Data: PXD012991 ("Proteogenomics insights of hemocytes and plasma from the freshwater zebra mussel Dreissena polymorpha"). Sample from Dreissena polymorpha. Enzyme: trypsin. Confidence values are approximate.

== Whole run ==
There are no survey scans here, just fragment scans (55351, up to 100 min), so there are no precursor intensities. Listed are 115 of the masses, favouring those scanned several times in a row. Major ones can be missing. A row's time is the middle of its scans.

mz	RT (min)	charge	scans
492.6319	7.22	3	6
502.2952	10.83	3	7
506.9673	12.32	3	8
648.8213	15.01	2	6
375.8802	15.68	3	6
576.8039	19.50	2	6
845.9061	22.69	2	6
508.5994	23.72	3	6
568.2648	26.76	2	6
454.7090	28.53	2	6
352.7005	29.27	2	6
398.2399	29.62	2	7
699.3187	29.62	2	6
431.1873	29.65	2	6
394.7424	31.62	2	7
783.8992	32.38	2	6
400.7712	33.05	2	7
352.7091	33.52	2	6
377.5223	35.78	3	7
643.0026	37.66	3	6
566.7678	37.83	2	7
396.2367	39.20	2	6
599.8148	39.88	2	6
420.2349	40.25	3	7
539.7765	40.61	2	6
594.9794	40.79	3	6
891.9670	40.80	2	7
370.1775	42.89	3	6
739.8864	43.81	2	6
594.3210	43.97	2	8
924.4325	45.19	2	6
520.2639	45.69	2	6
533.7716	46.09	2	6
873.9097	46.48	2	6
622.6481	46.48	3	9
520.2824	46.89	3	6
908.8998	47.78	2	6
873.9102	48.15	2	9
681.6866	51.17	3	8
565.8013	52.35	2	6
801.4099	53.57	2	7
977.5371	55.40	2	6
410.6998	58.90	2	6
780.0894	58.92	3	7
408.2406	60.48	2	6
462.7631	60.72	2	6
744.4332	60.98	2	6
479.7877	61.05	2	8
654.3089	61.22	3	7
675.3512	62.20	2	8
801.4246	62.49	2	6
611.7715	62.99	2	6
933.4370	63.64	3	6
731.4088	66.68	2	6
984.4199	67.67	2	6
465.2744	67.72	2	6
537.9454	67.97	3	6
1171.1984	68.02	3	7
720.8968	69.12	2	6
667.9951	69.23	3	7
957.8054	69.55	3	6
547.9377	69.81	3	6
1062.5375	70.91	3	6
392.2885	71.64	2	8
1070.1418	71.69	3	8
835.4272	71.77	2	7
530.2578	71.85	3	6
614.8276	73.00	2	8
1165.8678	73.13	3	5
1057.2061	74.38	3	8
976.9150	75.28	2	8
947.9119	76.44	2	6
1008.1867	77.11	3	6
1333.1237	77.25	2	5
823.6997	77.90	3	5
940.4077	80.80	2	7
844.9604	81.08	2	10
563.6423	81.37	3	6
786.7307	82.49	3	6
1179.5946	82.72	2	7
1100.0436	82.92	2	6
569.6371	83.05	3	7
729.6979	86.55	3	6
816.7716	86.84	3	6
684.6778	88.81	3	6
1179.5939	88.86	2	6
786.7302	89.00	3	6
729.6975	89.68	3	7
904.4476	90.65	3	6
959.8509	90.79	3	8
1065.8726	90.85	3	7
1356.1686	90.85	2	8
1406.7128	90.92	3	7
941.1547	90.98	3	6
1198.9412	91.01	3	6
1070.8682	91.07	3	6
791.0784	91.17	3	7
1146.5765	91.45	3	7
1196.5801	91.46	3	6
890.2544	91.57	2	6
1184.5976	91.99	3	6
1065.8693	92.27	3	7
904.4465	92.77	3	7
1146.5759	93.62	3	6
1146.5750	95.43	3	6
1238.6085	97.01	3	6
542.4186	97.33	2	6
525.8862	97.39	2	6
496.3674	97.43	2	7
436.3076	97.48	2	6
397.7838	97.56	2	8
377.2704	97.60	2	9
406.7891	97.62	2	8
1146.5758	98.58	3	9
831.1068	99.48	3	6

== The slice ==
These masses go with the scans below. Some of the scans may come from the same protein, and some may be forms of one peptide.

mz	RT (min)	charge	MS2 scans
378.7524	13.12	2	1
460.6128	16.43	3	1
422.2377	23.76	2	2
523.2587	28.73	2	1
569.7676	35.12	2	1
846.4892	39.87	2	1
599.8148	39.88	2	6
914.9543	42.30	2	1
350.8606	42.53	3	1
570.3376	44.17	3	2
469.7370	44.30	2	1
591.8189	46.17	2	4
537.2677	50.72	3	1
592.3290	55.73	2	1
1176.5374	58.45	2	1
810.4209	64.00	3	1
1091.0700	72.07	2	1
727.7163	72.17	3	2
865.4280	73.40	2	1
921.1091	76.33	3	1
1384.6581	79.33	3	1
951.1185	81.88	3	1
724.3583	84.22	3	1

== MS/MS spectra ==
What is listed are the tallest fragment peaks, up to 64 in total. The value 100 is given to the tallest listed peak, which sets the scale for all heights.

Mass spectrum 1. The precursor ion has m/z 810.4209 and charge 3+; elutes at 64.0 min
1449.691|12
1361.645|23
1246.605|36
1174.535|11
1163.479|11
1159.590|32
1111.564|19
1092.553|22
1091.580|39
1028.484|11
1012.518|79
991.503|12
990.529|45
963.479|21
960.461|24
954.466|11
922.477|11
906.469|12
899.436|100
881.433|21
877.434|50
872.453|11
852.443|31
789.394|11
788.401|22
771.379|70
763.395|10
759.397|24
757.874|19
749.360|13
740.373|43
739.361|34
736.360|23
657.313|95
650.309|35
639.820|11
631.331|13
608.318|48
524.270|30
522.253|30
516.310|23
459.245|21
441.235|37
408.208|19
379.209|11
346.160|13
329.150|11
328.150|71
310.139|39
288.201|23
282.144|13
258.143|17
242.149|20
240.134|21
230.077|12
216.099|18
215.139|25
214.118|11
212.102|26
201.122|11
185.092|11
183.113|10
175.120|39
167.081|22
Candidates:
* AAPPSLESQLSQQTLNIQNSSSK via the M+1 peak (confidence 90%)
Peak assignments:
mz,ion
240.134,b3
408.208,y4
522.253,y5
650.309,y6
763.395,y7
877.434,y8
881.433,b9
990.529,y9

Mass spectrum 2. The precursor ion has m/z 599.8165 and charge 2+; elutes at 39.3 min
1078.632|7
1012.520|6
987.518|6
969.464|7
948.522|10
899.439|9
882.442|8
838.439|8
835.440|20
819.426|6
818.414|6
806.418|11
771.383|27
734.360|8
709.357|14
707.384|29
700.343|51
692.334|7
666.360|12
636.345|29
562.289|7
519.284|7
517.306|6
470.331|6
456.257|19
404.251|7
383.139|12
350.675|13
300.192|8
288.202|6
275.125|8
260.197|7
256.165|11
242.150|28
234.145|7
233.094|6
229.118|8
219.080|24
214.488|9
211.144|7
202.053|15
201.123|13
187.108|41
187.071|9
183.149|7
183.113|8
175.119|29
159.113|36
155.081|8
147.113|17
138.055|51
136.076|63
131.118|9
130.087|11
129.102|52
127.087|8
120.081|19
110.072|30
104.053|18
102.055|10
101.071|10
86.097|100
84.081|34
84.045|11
Candidates:
* SVLQAPM(ox)PPSR (confidence 99%)
Peak assignments:
mz,ion
84.045,Imm-Q-NH3
86.097,Imm-L/I
101.071,Imm-Q
104.053,Imm-M
159.113,a2
175.119,y1
187.108,b2
300.192,b3
350.675,y6(2+)
456.257,y4
636.345,y6-CH4SO
700.343,y6
707.384,y7-CH4SO
771.383,y7
835.440,y8-CH4SO
899.439,y8
948.522,y9-CH4SO
1012.520,y9

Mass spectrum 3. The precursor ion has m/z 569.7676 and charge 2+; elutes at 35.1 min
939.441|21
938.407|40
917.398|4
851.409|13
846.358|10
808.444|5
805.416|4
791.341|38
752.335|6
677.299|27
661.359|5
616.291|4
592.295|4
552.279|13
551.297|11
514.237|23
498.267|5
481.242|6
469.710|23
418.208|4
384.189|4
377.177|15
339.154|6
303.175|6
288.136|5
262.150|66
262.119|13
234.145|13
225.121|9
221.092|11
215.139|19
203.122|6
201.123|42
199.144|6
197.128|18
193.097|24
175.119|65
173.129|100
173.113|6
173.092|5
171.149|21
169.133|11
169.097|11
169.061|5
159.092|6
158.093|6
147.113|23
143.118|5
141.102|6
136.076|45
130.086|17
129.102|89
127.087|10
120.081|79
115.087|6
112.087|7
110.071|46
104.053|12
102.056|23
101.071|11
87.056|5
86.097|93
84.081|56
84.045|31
Candidates:
* SLFNYHDSR (confidence 99%)
Peak assignments:
mz,ion
86.097,Imm-L/I
87.056,Imm-N
110.071,Imm-H
112.087,Imm-R-NH3
120.081,Imm-F
136.076,Imm-Y
158.093,y1-NH3
173.129,a2
175.119,y1
201.123,b2
262.119,internal-FN
262.150,y2
339.154,y5(2+)
377.177,y3
469.710,y7(2+)
514.237,y4
677.299,y5
791.341,y6
938.407,y7

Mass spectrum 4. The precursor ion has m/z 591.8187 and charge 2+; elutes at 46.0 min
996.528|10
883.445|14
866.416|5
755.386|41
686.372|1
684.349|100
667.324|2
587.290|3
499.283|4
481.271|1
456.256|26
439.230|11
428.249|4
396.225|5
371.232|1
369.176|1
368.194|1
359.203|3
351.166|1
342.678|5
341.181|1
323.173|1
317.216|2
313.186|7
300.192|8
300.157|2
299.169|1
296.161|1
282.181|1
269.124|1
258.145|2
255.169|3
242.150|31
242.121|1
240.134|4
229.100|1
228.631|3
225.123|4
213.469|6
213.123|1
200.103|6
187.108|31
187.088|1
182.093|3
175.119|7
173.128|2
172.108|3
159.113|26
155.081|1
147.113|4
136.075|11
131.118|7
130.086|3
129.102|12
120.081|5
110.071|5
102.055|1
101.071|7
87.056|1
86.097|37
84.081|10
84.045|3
Relative to scan 2, the neutral mass is about 16.00 Da lighter. Recurring here: that scan's b2, b3, y1 and y4. Shifted by that mass, divided by the ion's charge: that scan's y6 to 684.349, y6(2+) to 342.678, y7 to 755.386, y8 to 883.445, y9 to 996.528.
Candidates:
* SVLQAPMPPSR (confidence 99%)
Peak assignments:
mz,ion
84.045,Imm-Q-NH3
86.097,Imm-L/I
101.071,Imm-Q
159.113,a2
172.108,internal-QA-CO
175.119,y1
187.108,b2
200.103,internal-QA
229.100,internal-PM
242.150,internal-LQ
282.181,b3-H2O
300.192,b3
313.186,internal-LQA
342.678,y6(2+)
359.203,y3
428.249,b4
439.230,y4-NH3
456.256,y4
499.283,b5
667.324,y6-NH3
684.349,y6
755.386,y7
866.416,y8-NH3
883.445,y8
996.528,y9

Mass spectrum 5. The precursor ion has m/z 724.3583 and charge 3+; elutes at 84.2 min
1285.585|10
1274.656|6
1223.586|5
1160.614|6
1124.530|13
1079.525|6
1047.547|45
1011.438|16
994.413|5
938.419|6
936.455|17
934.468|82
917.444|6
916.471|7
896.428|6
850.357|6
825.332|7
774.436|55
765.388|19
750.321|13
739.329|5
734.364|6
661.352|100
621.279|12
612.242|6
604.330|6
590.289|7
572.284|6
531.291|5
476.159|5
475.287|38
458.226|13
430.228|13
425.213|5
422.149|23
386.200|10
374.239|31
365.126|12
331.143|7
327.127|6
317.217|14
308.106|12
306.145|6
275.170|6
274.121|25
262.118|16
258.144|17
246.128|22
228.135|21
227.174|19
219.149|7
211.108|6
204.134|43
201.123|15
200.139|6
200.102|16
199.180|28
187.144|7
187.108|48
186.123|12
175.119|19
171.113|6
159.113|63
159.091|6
Candidates:
* SVAQGFC(cam)FNILC(cam)LGETGIGK (confidence 99%)
Peak assignments:
mz,ion
159.113,y3(2+)
171.113,internal-VA
186.123,y2-H2O
187.108,b2
199.180,internal-IL-CO
200.102,internal-AQ
200.139,internal-NI-CO
204.134,y2
227.174,internal-IL
228.135,internal-NI
246.128,internal-LC(cam)-CO
258.144,b3
262.118,internal-FN
274.121,internal-LC(cam)
308.106,internal-FC(cam)
317.217,y3
331.143,internal-C(cam)LG
365.126,internal-GFC(cam)
374.239,y4
386.200,b4
422.149,internal-C(cam)FN
425.213,b5-H2O
475.287,y5
572.284,b6-H2O
590.289,b6
604.330,y6
661.352,y7
750.321,b7
774.436,y8
917.444,y9-NH3
934.468,y9
994.413,b9-NH3
1011.438,b9
1047.547,y10
1124.530,b10

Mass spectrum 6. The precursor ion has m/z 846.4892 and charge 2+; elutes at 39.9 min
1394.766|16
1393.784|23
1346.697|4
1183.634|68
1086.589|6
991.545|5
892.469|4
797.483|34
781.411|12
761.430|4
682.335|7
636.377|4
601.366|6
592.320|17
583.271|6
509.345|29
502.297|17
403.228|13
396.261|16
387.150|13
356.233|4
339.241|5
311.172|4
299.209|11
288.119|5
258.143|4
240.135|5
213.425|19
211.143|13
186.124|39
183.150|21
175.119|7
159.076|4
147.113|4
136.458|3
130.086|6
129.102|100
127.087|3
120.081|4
Candidates:
* LGKPIPSSDPVVVGAQK (confidence 99%)
Peak assignments:
mz,ion
129.102,y1-H2O
130.086,y1-NH3
147.113,y1
183.150,internal-PI-CO
186.124,internal-GK
211.143,internal-PI
258.143,y2-NH3
299.209,b3
339.241,internal-KPI
387.150,internal-PSSD
396.261,b4
403.228,y4
502.297,y5
509.345,b5
583.271,internal-PSSDPV
592.320,y12(2+)
601.366,y6
636.377,b13-H2O(2+)
761.430,y15(2+)
797.483,y8
1086.589,y11
1183.634,y12
1393.784,y14

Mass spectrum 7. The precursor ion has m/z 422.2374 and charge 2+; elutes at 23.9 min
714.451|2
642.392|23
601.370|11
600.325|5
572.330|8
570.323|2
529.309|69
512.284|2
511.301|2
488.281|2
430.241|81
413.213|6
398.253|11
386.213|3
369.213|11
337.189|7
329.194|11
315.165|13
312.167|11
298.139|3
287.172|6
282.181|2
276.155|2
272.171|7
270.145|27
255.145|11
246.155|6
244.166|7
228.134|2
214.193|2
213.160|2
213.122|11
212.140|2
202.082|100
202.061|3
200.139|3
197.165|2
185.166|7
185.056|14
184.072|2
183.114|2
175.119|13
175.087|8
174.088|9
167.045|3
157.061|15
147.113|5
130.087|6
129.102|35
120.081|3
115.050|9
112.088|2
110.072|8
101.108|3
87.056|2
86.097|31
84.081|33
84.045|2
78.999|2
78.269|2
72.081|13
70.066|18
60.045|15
Candidates:
* SNIVTGPR (confidence 99%)
Peak assignments:
mz,ion
60.045,a1
70.066,Imm-P
72.081,Imm-V
86.097,Imm-L/I
87.056,Imm-N
112.088,Imm-R-NH3
174.088,a2
175.119,y1
184.072,b2-H2O
185.056,b2-NH3
185.166,internal-IV-CO
200.139,internal-NI-CO
202.082,b2
213.160,internal-IV
228.134,internal-NI
255.145,y2-NH3
272.171,y2
287.172,a3
298.139,b3-NH3
312.167,y3-NH3
315.165,b3
329.194,y3
413.213,y4-NH3
430.241,y4
511.301,y5-H2O
512.284,y5-NH3
529.309,y5
642.392,y6

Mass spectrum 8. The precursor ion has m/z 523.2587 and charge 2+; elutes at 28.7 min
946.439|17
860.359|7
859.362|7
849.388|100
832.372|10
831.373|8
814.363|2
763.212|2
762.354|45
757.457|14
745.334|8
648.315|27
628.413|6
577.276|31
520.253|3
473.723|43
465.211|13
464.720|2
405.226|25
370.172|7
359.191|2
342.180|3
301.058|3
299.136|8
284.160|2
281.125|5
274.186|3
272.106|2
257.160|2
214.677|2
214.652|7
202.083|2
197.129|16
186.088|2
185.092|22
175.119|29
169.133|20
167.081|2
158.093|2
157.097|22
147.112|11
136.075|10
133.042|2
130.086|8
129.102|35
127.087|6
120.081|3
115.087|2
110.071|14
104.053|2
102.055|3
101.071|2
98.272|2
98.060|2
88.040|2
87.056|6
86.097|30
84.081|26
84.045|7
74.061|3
Candidates:
* VPSNAGDMVR (confidence 99%)
Peak assignments:
mz,ion
87.056,Imm-N
88.040,Imm-D
104.053,Imm-M
157.097,internal-PS-CO
158.093,y1-NH3
167.081,internal-PS-H2O
169.133,a2
175.119,y1
185.092,internal-PS
186.088,internal-NA
197.129,b2
202.083,internal-SN
257.160,y2-NH3
274.186,y2
281.125,internal-PSN-H2O
284.160,b3
299.136,internal-PSN
370.172,internal-PSNA
405.226,y3
464.720,y9-H2O(2+)
465.211,y9-NH3(2+)
473.723,y9(2+)
520.253,y4
577.276,y5
648.315,y6
745.334,y7-NH3
762.354,y7
831.373,y8-H2O
849.388,y8
946.439,y9

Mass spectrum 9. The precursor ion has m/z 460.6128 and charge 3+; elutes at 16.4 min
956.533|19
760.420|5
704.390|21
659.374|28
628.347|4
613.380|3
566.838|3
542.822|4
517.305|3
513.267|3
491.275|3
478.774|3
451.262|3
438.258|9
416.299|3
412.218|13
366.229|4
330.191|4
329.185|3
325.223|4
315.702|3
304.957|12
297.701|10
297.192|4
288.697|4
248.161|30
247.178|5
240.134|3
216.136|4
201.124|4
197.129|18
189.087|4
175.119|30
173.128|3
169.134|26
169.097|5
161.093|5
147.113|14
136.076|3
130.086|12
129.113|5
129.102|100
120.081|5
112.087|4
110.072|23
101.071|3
Candidates:
* VPVKPVTPAKDTK (confidence 99%)
Peak assignments:
mz,ion
129.102,y1-H2O
130.086,y1-NH3
147.113,y1
169.134,a2
197.129,b2
248.161,y2
297.192,internal-PAK
325.223,internal-PVK
330.191,y6(2+)
412.218,internal-PAKD
478.774,y9(2+)
513.267,internal-PAKDT
542.822,y10(2+)
566.838,b11(2+)
659.374,y6
760.420,y7
956.533,y9

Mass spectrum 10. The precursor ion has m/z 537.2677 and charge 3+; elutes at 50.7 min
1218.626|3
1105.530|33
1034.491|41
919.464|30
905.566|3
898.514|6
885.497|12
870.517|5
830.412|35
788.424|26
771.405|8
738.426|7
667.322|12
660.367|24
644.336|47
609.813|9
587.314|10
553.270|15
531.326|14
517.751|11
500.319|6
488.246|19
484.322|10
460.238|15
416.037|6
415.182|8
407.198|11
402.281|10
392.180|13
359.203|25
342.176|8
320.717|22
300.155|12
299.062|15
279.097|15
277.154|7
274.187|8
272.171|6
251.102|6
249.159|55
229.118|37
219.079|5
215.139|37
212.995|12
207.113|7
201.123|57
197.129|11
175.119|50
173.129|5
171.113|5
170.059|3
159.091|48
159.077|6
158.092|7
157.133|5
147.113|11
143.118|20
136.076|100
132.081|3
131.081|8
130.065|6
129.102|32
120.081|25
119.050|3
Candidates: unidentified

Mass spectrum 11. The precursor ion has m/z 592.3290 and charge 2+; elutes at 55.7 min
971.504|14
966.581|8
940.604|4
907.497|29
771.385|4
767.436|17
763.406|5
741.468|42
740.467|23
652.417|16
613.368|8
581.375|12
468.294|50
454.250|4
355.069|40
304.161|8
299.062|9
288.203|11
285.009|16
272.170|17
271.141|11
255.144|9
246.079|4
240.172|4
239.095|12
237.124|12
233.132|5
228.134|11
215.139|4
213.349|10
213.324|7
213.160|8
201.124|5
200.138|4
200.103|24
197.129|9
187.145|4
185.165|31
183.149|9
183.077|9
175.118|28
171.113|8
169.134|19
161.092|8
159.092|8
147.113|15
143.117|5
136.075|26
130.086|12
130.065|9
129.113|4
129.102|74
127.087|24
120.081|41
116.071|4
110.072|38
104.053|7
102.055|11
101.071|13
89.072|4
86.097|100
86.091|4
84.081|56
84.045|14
Candidates:
* VLGM(ox)DALPVPR (confidence 99%)
Peak assignments:
mz,ion
86.097,Imm-L/I
104.053,Imm-M
129.113,Imm-R
175.118,y1
185.165,a2
213.160,b2
255.144,y2-NH3
272.170,y2
468.294,y4
581.375,y5
652.417,y6
767.436,y7
907.497,y9-CH4SO
971.504,y9

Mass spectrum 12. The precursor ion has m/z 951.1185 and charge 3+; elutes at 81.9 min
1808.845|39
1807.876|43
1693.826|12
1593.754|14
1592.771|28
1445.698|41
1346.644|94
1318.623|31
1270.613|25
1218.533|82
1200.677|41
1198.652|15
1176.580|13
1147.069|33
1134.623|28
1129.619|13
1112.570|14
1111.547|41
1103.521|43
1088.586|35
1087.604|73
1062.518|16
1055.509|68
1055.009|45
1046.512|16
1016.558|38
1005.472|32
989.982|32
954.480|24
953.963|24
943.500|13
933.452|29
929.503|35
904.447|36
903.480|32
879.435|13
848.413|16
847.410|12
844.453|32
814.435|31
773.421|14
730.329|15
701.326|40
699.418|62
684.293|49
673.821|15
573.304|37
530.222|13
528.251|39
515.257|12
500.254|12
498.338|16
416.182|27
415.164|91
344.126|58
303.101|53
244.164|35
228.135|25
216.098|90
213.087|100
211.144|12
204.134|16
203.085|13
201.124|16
Candidates:
* SQPDMAIMAVNTFVKDC(cam)EDSNPLIR (confidence 99%)
Peak assignments:
mz,ion
216.098,b2
344.126,internal-PDM
415.164,internal-PDMA
498.338,y4
528.251,internal-PDMAI
673.821,y11(2+)
699.418,y6
814.435,y7
847.410,y14(2+)
904.447,y15(2+)
943.500,y8
953.963,y16(2+)
1046.512,y18-NH3(2+)
1055.009,y18(2+)
1055.509,y18(2+) 13C
1103.521,y9
1111.547,y19(2+)
1147.069,y20(2+)
1218.533,y10
1318.623,y23(2+)
1346.644,y11
1445.698,y12
1592.771,y13
1693.826,y14
1807.876,y15

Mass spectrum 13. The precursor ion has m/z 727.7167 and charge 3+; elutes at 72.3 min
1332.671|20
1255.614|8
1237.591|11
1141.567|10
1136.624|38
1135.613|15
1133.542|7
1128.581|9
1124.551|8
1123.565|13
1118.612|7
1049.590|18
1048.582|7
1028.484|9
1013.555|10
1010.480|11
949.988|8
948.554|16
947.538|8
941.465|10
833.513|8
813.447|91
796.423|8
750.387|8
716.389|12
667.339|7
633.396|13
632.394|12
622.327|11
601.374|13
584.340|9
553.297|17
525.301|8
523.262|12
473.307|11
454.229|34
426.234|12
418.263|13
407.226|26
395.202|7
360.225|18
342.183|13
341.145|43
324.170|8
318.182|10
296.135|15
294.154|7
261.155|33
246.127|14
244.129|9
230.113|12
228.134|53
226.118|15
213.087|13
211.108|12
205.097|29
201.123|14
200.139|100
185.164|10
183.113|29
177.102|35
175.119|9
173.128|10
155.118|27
Candidates:
* NLNLTGHVGFDSLPDQLVNK (confidence 99%)
Peak assignments:
mz,ion
173.128,internal-SL-CO
183.113,internal-SL-H2O
200.139,a2
201.123,internal-SL
211.108,b2-NH3
213.087,internal-PD
228.134,b2
244.129,y2-NH3
261.155,y2
294.154,internal-GHV
296.135,internal-TGH
324.170,b3-H2O
341.145,internal-PDQ
342.183,b3
360.225,y3
395.202,internal-TGHV
407.226,y7(2+)
454.229,internal-LPDQ
473.307,y4
553.297,internal-PDQLV
584.340,y5-NH3
601.374,y5
667.339,internal-PDQLVN
716.389,y6
750.387,b7
796.423,y7-NH3
813.447,y7
1013.555,y9
1128.581,y10
1237.591,b12-H2O
1255.614,b12
1332.671,y12
Probable second peptide in the scan: GFLSTDTVTIGTLK (2+, m/z 726.90): b2 205.097, b3 318.182, y4 418.263, y6 632.394, y9 947.538, y10 1048.582, y11 1135.613

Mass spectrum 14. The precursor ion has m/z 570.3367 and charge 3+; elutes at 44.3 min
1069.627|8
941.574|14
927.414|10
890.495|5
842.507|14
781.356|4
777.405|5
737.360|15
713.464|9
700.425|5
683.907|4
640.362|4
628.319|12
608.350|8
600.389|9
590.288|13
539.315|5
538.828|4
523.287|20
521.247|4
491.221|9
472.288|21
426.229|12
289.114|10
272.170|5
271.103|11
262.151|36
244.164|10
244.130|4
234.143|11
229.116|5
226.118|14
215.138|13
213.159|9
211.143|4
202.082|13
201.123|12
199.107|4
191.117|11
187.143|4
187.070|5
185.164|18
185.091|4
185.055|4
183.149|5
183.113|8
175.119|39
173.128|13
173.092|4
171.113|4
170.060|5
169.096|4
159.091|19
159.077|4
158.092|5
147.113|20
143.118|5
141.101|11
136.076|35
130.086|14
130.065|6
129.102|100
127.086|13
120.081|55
Candidates:
* KVDPSLQVEIKPSIR (confidence 99%)
Peak assignments:
mz,ion
158.092,y1-NH3
175.119,y1
211.143,b2-NH3
472.288,y4
600.389,y5
640.362,b6
683.907,y12(2+)
713.464,y6
842.507,y7
941.574,y8
1069.627,y9

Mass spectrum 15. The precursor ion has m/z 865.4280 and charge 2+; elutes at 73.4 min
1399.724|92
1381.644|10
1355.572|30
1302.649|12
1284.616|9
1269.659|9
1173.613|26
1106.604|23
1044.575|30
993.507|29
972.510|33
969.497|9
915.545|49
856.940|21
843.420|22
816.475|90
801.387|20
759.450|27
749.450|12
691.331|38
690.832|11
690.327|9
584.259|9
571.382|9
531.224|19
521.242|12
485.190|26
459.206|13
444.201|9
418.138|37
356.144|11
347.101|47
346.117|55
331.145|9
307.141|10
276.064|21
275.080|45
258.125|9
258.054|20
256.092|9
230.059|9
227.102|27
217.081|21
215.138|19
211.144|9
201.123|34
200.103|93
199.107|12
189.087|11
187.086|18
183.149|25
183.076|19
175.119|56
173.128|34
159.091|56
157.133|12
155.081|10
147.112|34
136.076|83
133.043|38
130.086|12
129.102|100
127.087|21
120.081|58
Candidates:
* AQMPEEEVGPFVAGLR (confidence 90%)
Peak assignments:
mz,ion
120.081,Imm-F
175.119,y1
183.076,b2-NH3
200.103,b2
331.145,b3
356.144,internal-PEE
485.190,internal-PEEE
584.259,internal-PEEEV
759.450,y7
816.475,y8
915.545,y9
1044.575,y10
1173.613,y11
1302.649,y12
1399.724,y13

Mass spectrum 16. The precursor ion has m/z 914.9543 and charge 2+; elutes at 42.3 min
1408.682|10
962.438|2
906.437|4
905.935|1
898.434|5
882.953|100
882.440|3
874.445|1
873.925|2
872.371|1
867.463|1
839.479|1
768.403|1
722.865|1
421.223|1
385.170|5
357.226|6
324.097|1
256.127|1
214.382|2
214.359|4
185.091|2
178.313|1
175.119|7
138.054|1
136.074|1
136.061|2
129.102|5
Candidates:
* (ac)-AAAEVQRVPSNAGDM(ox)VR (confidence 90%)
Peak assignments:
mz,ion
175.119,y1
185.091,b2
256.127,b3
357.226,y3-CH4SO
385.170,b4
421.223,y3
722.865,y13(2+)
768.403,b7
867.463,b8
882.953,precursor-CH4SO(2+)
898.434,y9-CH4SO
905.935,precursor-H2O(2+)
906.437,precursor-NH3(2+)
962.438,y9
1408.682,b14

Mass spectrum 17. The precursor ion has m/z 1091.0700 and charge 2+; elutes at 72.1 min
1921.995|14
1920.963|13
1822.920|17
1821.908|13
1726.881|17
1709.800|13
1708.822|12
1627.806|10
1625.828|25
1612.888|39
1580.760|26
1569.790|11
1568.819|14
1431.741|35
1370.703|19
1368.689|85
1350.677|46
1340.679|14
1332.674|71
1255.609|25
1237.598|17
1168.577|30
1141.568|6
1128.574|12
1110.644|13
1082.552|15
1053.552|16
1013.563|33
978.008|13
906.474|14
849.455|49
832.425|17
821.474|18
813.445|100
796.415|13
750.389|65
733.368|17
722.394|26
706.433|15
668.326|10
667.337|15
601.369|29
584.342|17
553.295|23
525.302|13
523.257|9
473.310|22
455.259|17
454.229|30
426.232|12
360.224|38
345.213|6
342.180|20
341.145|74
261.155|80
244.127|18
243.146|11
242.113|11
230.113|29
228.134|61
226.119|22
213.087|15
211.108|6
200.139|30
The same neutral mass as scan 13, at another charge and at about the same time. The peaks in common include that scan's y2, y3, y4, y5, y7, y9, y10 and y12.
Candidates:
* NLNLTGHVGFDSLPDQLVNK (confidence 99%)
Peak assignments:
mz,ion
200.139,a2
211.108,b2-NH3
213.087,internal-PD
228.134,b2
243.146,y2-H2O
244.127,y2-NH3
261.155,y2
341.145,internal-PDQ
342.180,b3
360.224,y3
454.229,internal-LPDQ
455.259,b4
473.310,y4
553.295,internal-PDQLV
584.342,y5-NH3
601.369,y5
667.337,internal-PDQLVN
722.394,a7
733.368,b14(2+)
750.389,b7
796.415,y7-NH3
813.445,y7
832.425,b8-NH3
849.455,b8
906.474,b9
1013.563,y9
1053.552,b10
1082.552,precursor-NH3(2+)
1128.574,y10
1168.577,b11
1237.598,b12-H2O
1255.609,b12
1332.674,y12
1350.677,b13-H2O
1368.689,b13
1431.741,y13
1568.819,y14
1580.760,b15
1625.828,y15
1708.822,b16
1726.881,y16
1821.908,b17
1822.920,y17-NH3
1920.963,b18

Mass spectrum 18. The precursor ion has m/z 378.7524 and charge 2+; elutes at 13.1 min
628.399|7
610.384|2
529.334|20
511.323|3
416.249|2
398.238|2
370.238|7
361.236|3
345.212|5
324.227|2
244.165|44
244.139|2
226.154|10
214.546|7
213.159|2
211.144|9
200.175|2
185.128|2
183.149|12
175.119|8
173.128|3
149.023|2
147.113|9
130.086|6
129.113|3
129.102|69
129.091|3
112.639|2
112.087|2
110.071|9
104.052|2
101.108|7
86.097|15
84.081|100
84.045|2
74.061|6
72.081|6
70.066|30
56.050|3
Candidates:
* KVLATPK (confidence 99%)
Peak assignments:
mz,ion
70.066,Imm-P
72.081,Imm-V
74.061,Imm-T
84.081,Imm-K-NH3
86.097,Imm-L/I
101.108,a1
129.102,y1-H2O
130.086,y1-NH3
147.113,y1
185.128,internal-LA
200.175,a2
211.144,b2-NH3
213.159,internal-VL
226.154,y2-H2O
244.165,y2
324.227,b3-NH3
345.212,y3
370.238,precursor-NH3(2+)
398.238,y4-H2O
416.249,y4
511.323,y5-H2O
529.334,y5
610.384,b6
628.399,y6

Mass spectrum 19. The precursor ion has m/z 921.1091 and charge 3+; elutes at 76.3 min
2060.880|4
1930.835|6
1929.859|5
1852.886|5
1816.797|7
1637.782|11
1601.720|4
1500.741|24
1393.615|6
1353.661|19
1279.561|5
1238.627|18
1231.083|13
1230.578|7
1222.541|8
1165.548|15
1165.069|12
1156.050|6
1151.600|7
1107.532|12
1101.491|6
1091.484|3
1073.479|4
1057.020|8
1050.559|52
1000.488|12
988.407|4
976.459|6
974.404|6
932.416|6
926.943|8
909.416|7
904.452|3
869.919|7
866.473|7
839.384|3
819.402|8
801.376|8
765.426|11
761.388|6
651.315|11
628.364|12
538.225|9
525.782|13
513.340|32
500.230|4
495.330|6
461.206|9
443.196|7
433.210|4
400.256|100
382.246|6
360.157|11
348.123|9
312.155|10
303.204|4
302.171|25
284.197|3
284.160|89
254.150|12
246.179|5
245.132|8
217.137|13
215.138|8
Candidates:
* STLMDTLFNTHFDSTPSTHDLPGVK (confidence 99%)
Peak assignments:
mz,ion
215.138,internal-TL
217.137,internal-LM-CO
245.132,internal-LM
246.179,y2
254.150,internal-PGV
284.160,b3-H2O
302.171,b3
303.204,y3
348.123,internal-MDT
360.157,internal-LMD
382.246,y4-H2O
400.256,y4
433.210,b4
461.206,internal-TLMD
513.340,y5
525.782,y10(2+)
538.225,internal-PSTHD
628.364,y6
765.426,y7
819.402,y15(2+)
866.473,y8
869.919,y16(2+)
926.943,y17(2+)
1000.488,y18(2+)
1050.559,y10
1057.020,y19(2+)
1107.532,y20(2+)
1151.600,y11
1156.050,y21-H2O(2+)
1165.069,y21(2+)
1230.578,y22(2+)
1231.083,y22(2+) 13C
1238.627,y12
1353.661,y13
1500.741,y14
1637.782,y15
1852.886,y17

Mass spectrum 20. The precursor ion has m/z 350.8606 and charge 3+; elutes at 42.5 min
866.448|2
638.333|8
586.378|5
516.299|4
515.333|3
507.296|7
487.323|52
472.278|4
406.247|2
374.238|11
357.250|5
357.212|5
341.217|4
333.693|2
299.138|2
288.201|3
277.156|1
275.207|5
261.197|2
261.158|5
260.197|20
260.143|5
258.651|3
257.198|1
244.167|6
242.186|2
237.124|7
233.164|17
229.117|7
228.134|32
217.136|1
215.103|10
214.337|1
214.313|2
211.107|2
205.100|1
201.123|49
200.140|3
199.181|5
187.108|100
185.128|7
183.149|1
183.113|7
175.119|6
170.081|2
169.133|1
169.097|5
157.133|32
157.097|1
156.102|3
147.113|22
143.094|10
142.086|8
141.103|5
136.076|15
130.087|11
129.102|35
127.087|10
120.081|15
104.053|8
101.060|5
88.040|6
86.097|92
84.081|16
Candidates:
* ALDLMTMKK (confidence 99%)
Peak assignments:
mz,ion
84.081,Imm-K-NH3
86.097,Imm-L/I
88.040,Imm-D
104.053,Imm-M
129.102,y1-H2O
130.087,y1-NH3
147.113,y1
157.133,a2
185.128,b2
257.198,y2-H2O
275.207,y2
406.247,y3
507.296,y4
638.333,y5
866.448,y7

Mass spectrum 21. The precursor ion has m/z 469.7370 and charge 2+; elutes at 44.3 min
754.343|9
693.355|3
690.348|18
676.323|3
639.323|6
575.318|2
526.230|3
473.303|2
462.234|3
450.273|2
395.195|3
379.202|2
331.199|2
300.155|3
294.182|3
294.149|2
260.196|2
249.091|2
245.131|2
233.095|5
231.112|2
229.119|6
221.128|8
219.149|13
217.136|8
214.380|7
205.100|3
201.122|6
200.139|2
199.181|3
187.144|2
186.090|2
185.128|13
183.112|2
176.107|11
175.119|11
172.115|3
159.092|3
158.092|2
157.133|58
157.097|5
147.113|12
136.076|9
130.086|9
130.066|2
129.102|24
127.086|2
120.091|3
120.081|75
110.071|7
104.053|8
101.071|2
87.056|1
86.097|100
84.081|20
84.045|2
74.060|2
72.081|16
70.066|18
Relative to scan 20, the neutral mass is about 112.10 Da lighter. The peaks in common include scan 20's b2 and y1. Moved by the same mass: scan 20's y3 to 294.149 (y2 here), y4 to 395.195 (y3 here), y5 to 526.230 (y4 here), y7 to 754.343 (y6 here).
Candidates:
* ALDLMTM(ox)K (confidence 85%)
* ALDLM(ox)TMK (confidence 15%)
Peak assignments for the first candidate:
mz,ion
74.060,Imm-T
84.081,Imm-K-NH3
86.097,Imm-L/I
104.053,Imm-M
129.102,y1-H2O
130.086,y1-NH3
147.113,y1
157.133,a2
185.128,b2
201.122,internal-LD-CO
205.100,internal-MT-CO
217.136,internal-LM-CO
229.119,internal-LD
233.095,internal-MT
245.131,internal-LM
249.091,internal-TM(ox)
294.149,y2
300.155,b3
331.199,y3-CH4SO
395.195,y3
462.234,y4-CH4SO
526.230,y4
575.318,y5-CH4SO
639.323,y5
690.348,y6-CH4SO
754.343,y6

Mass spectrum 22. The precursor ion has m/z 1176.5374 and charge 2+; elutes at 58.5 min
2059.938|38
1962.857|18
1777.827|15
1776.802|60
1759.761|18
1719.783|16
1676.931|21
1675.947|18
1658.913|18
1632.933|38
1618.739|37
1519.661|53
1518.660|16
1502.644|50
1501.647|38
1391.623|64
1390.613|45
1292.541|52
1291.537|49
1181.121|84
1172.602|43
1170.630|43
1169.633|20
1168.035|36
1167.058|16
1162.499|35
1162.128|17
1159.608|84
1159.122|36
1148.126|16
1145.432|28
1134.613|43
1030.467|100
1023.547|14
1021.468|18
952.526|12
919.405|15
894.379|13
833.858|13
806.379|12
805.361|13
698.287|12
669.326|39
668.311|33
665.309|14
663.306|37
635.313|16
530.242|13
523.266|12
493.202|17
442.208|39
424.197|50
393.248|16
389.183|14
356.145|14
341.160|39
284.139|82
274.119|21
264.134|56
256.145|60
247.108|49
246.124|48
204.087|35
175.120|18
Candidates:
* QYPWGTVQ(deam)VENENHC(cam)DFVK via the M+1 peak (confidence 80%)
* QYPWGTVQVENENHC(cam)DFVK via the M+2 peak (confidence 10%)
Peak assignments for the first candidate:
mz,ion
264.134,a2
274.119,b2-H2O
341.160,internal-PWG
389.183,b3
393.248,y3
442.208,internal-PWGT
668.311,y5
805.361,y6
833.858,b14-NH3(2+)
919.405,y7
1021.468,y17-H2O(2+)
1030.467,y17(2+)
1162.499,y9
1291.537,y10
1292.541,y10 13C
1390.613,y11
1391.623,y11 13C
1501.647,y12-H2O
1502.644,y12-NH3
1519.661,y12
1618.739,y13
1719.783,y14
1759.761,y15-NH3
1776.802,y15
1962.857,y16
2059.938,y17

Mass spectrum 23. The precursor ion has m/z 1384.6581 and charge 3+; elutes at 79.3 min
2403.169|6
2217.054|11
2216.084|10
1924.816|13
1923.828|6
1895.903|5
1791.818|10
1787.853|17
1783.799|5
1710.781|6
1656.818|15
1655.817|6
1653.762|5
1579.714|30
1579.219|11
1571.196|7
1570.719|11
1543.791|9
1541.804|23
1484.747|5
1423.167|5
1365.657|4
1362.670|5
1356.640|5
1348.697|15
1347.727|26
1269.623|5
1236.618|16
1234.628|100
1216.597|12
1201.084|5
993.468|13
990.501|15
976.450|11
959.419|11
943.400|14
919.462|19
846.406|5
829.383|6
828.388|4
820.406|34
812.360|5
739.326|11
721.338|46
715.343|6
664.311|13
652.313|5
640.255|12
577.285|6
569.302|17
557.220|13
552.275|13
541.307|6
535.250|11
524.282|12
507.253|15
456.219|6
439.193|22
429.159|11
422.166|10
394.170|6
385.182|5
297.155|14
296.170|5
Candidates:
* ANGVNIYNFPTDDQTVADTNNVMN(deam)GHLPFAVVGSSDEVK via the M+1 peak (confidence 90%)
Peak assignments:
mz,ion
385.182,internal-NGVN
429.159,internal-PTDD
439.193,b5-NH3
456.219,b5
541.307,a6
552.275,b6-NH3
557.220,internal-PTDDQ
569.302,b6
577.285,y5
664.311,y6
715.343,b7-NH3
721.338,y7
820.406,y8
828.388,b8-H2O
829.383,b8-NH3
846.406,b8
919.462,y9
976.450,b9-NH3
990.501,y10
993.468,b9
1216.597,y12-H2O
1234.628,y12
1347.727,y13
1356.640,y26-H2O(2+)
1365.657,y26(2+)
1423.167,y27(2+)
1484.747,y14
1541.804,y15
1570.719,y30-H2O(2+)
1571.196,y30-NH3(2+)
1579.714,y30(2+)
1656.818,y16
1787.853,y17
1791.818,y33(2+)
2216.084,y21

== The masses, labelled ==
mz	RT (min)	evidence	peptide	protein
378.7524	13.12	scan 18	KVLATPK	DZF domain-containing protein (A0A9D4QNK2)
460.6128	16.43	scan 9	VPVKPVTPAKDTK	DZF domain-containing protein (A0A9D4QNK2)
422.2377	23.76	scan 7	SNIVTGPR	Septin (A0A9D4IMX2)
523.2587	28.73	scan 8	VPSNAGDMVR	Septin (A0A9D4IMX2)
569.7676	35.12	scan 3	SLFNYHDSR	Septin (A0A9D4IMX2)
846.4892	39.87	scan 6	LGKPIPSSDPVVVGAQK	DZF domain-containing protein (A0A9D4QNK2)
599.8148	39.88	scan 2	SVLQAPM(ox)PPSR	Septin (A0A9D4IMX2)
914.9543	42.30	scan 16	(ac)-AAAEVQRVPSNAGDM(ox)VR	Septin (A0A9D4IMX2)
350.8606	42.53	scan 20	ALDLMTMKK	Septin (A0A9D4IMX2)
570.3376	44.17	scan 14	KVDPSLQVEIKPSIR	DZF domain-containing protein (A0A9D4QNK2)
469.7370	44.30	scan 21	ALDLMTM(ox)K (site uncertain)	Septin (A0A9D4IMX2)
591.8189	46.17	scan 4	SVLQAPMPPSR	Septin (A0A9D4IMX2)
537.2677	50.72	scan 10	unknown	-
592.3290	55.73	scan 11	VLGM(ox)DALPVPR	DZF domain-containing protein (A0A9D4QNK2)
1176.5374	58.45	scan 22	QYPWGTVQ(deam)VENENHC(cam)DFVK via the M+1 peak (uncertain)	Septin (A0A9D4IMX2)
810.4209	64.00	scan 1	AAPPSLESQLSQQTLNIQNSSSK via the M+1 peak	3'(2'),5'-bisphosphate nucleotidase 1 (A0A9D4L9D6)
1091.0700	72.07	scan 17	NLNLTGHVGFDSLPDQLVNK	Septin (A0A9D4IMX2)
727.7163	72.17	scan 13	NLNLTGHVGFDSLPDQLVNK	Septin (A0A9D4IMX2)
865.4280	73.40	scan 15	AQMPEEEVGPFVAGLR	Methylglutaconyl-CoA hydratase, mitochondrial (A0A9D4H6G6)
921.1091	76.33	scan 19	STLMDTLFNTHFDSTPSTHDLPGVK	Septin (A0A9D4IMX2)
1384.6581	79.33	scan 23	ANGVNIYNFPTDDQTVADTNNVMN(deam)GHLPFAVVGSSDEVK via the M+1 peak	Septin (A0A9D4IMX2)
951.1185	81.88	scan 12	SQPDMAIMAVNTFVKDC(cam)EDSNPLIR	Clathrin/coatomer adaptor adaptin-like N-terminal domain-containing protein (A0A9D4MTF9)
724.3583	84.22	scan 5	SVAQGFC(cam)FNILC(cam)LGETGIGK	Septin (A0A9D4IMX2)

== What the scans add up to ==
- Scans 2, 3, 4, 5, 7, 8, 13, 16, 17, 19, 20, 21, 22 and 23: 12 peptides of Septin (DPMN_159526, A0A9D4IMX2). These scans cover residues 2-102, 161-169, 186-194, 229-267 and 277-295 of its 433 residues.
- Scans 6, 9, 11, 14 and 18: 5 peptides of DZF domain-containing protein (DPMN_110979, A0A9D4QNK2). These scans cover residues 308-324, 358-364, 466-480, 612-624 and 899-909 of its 949 residues.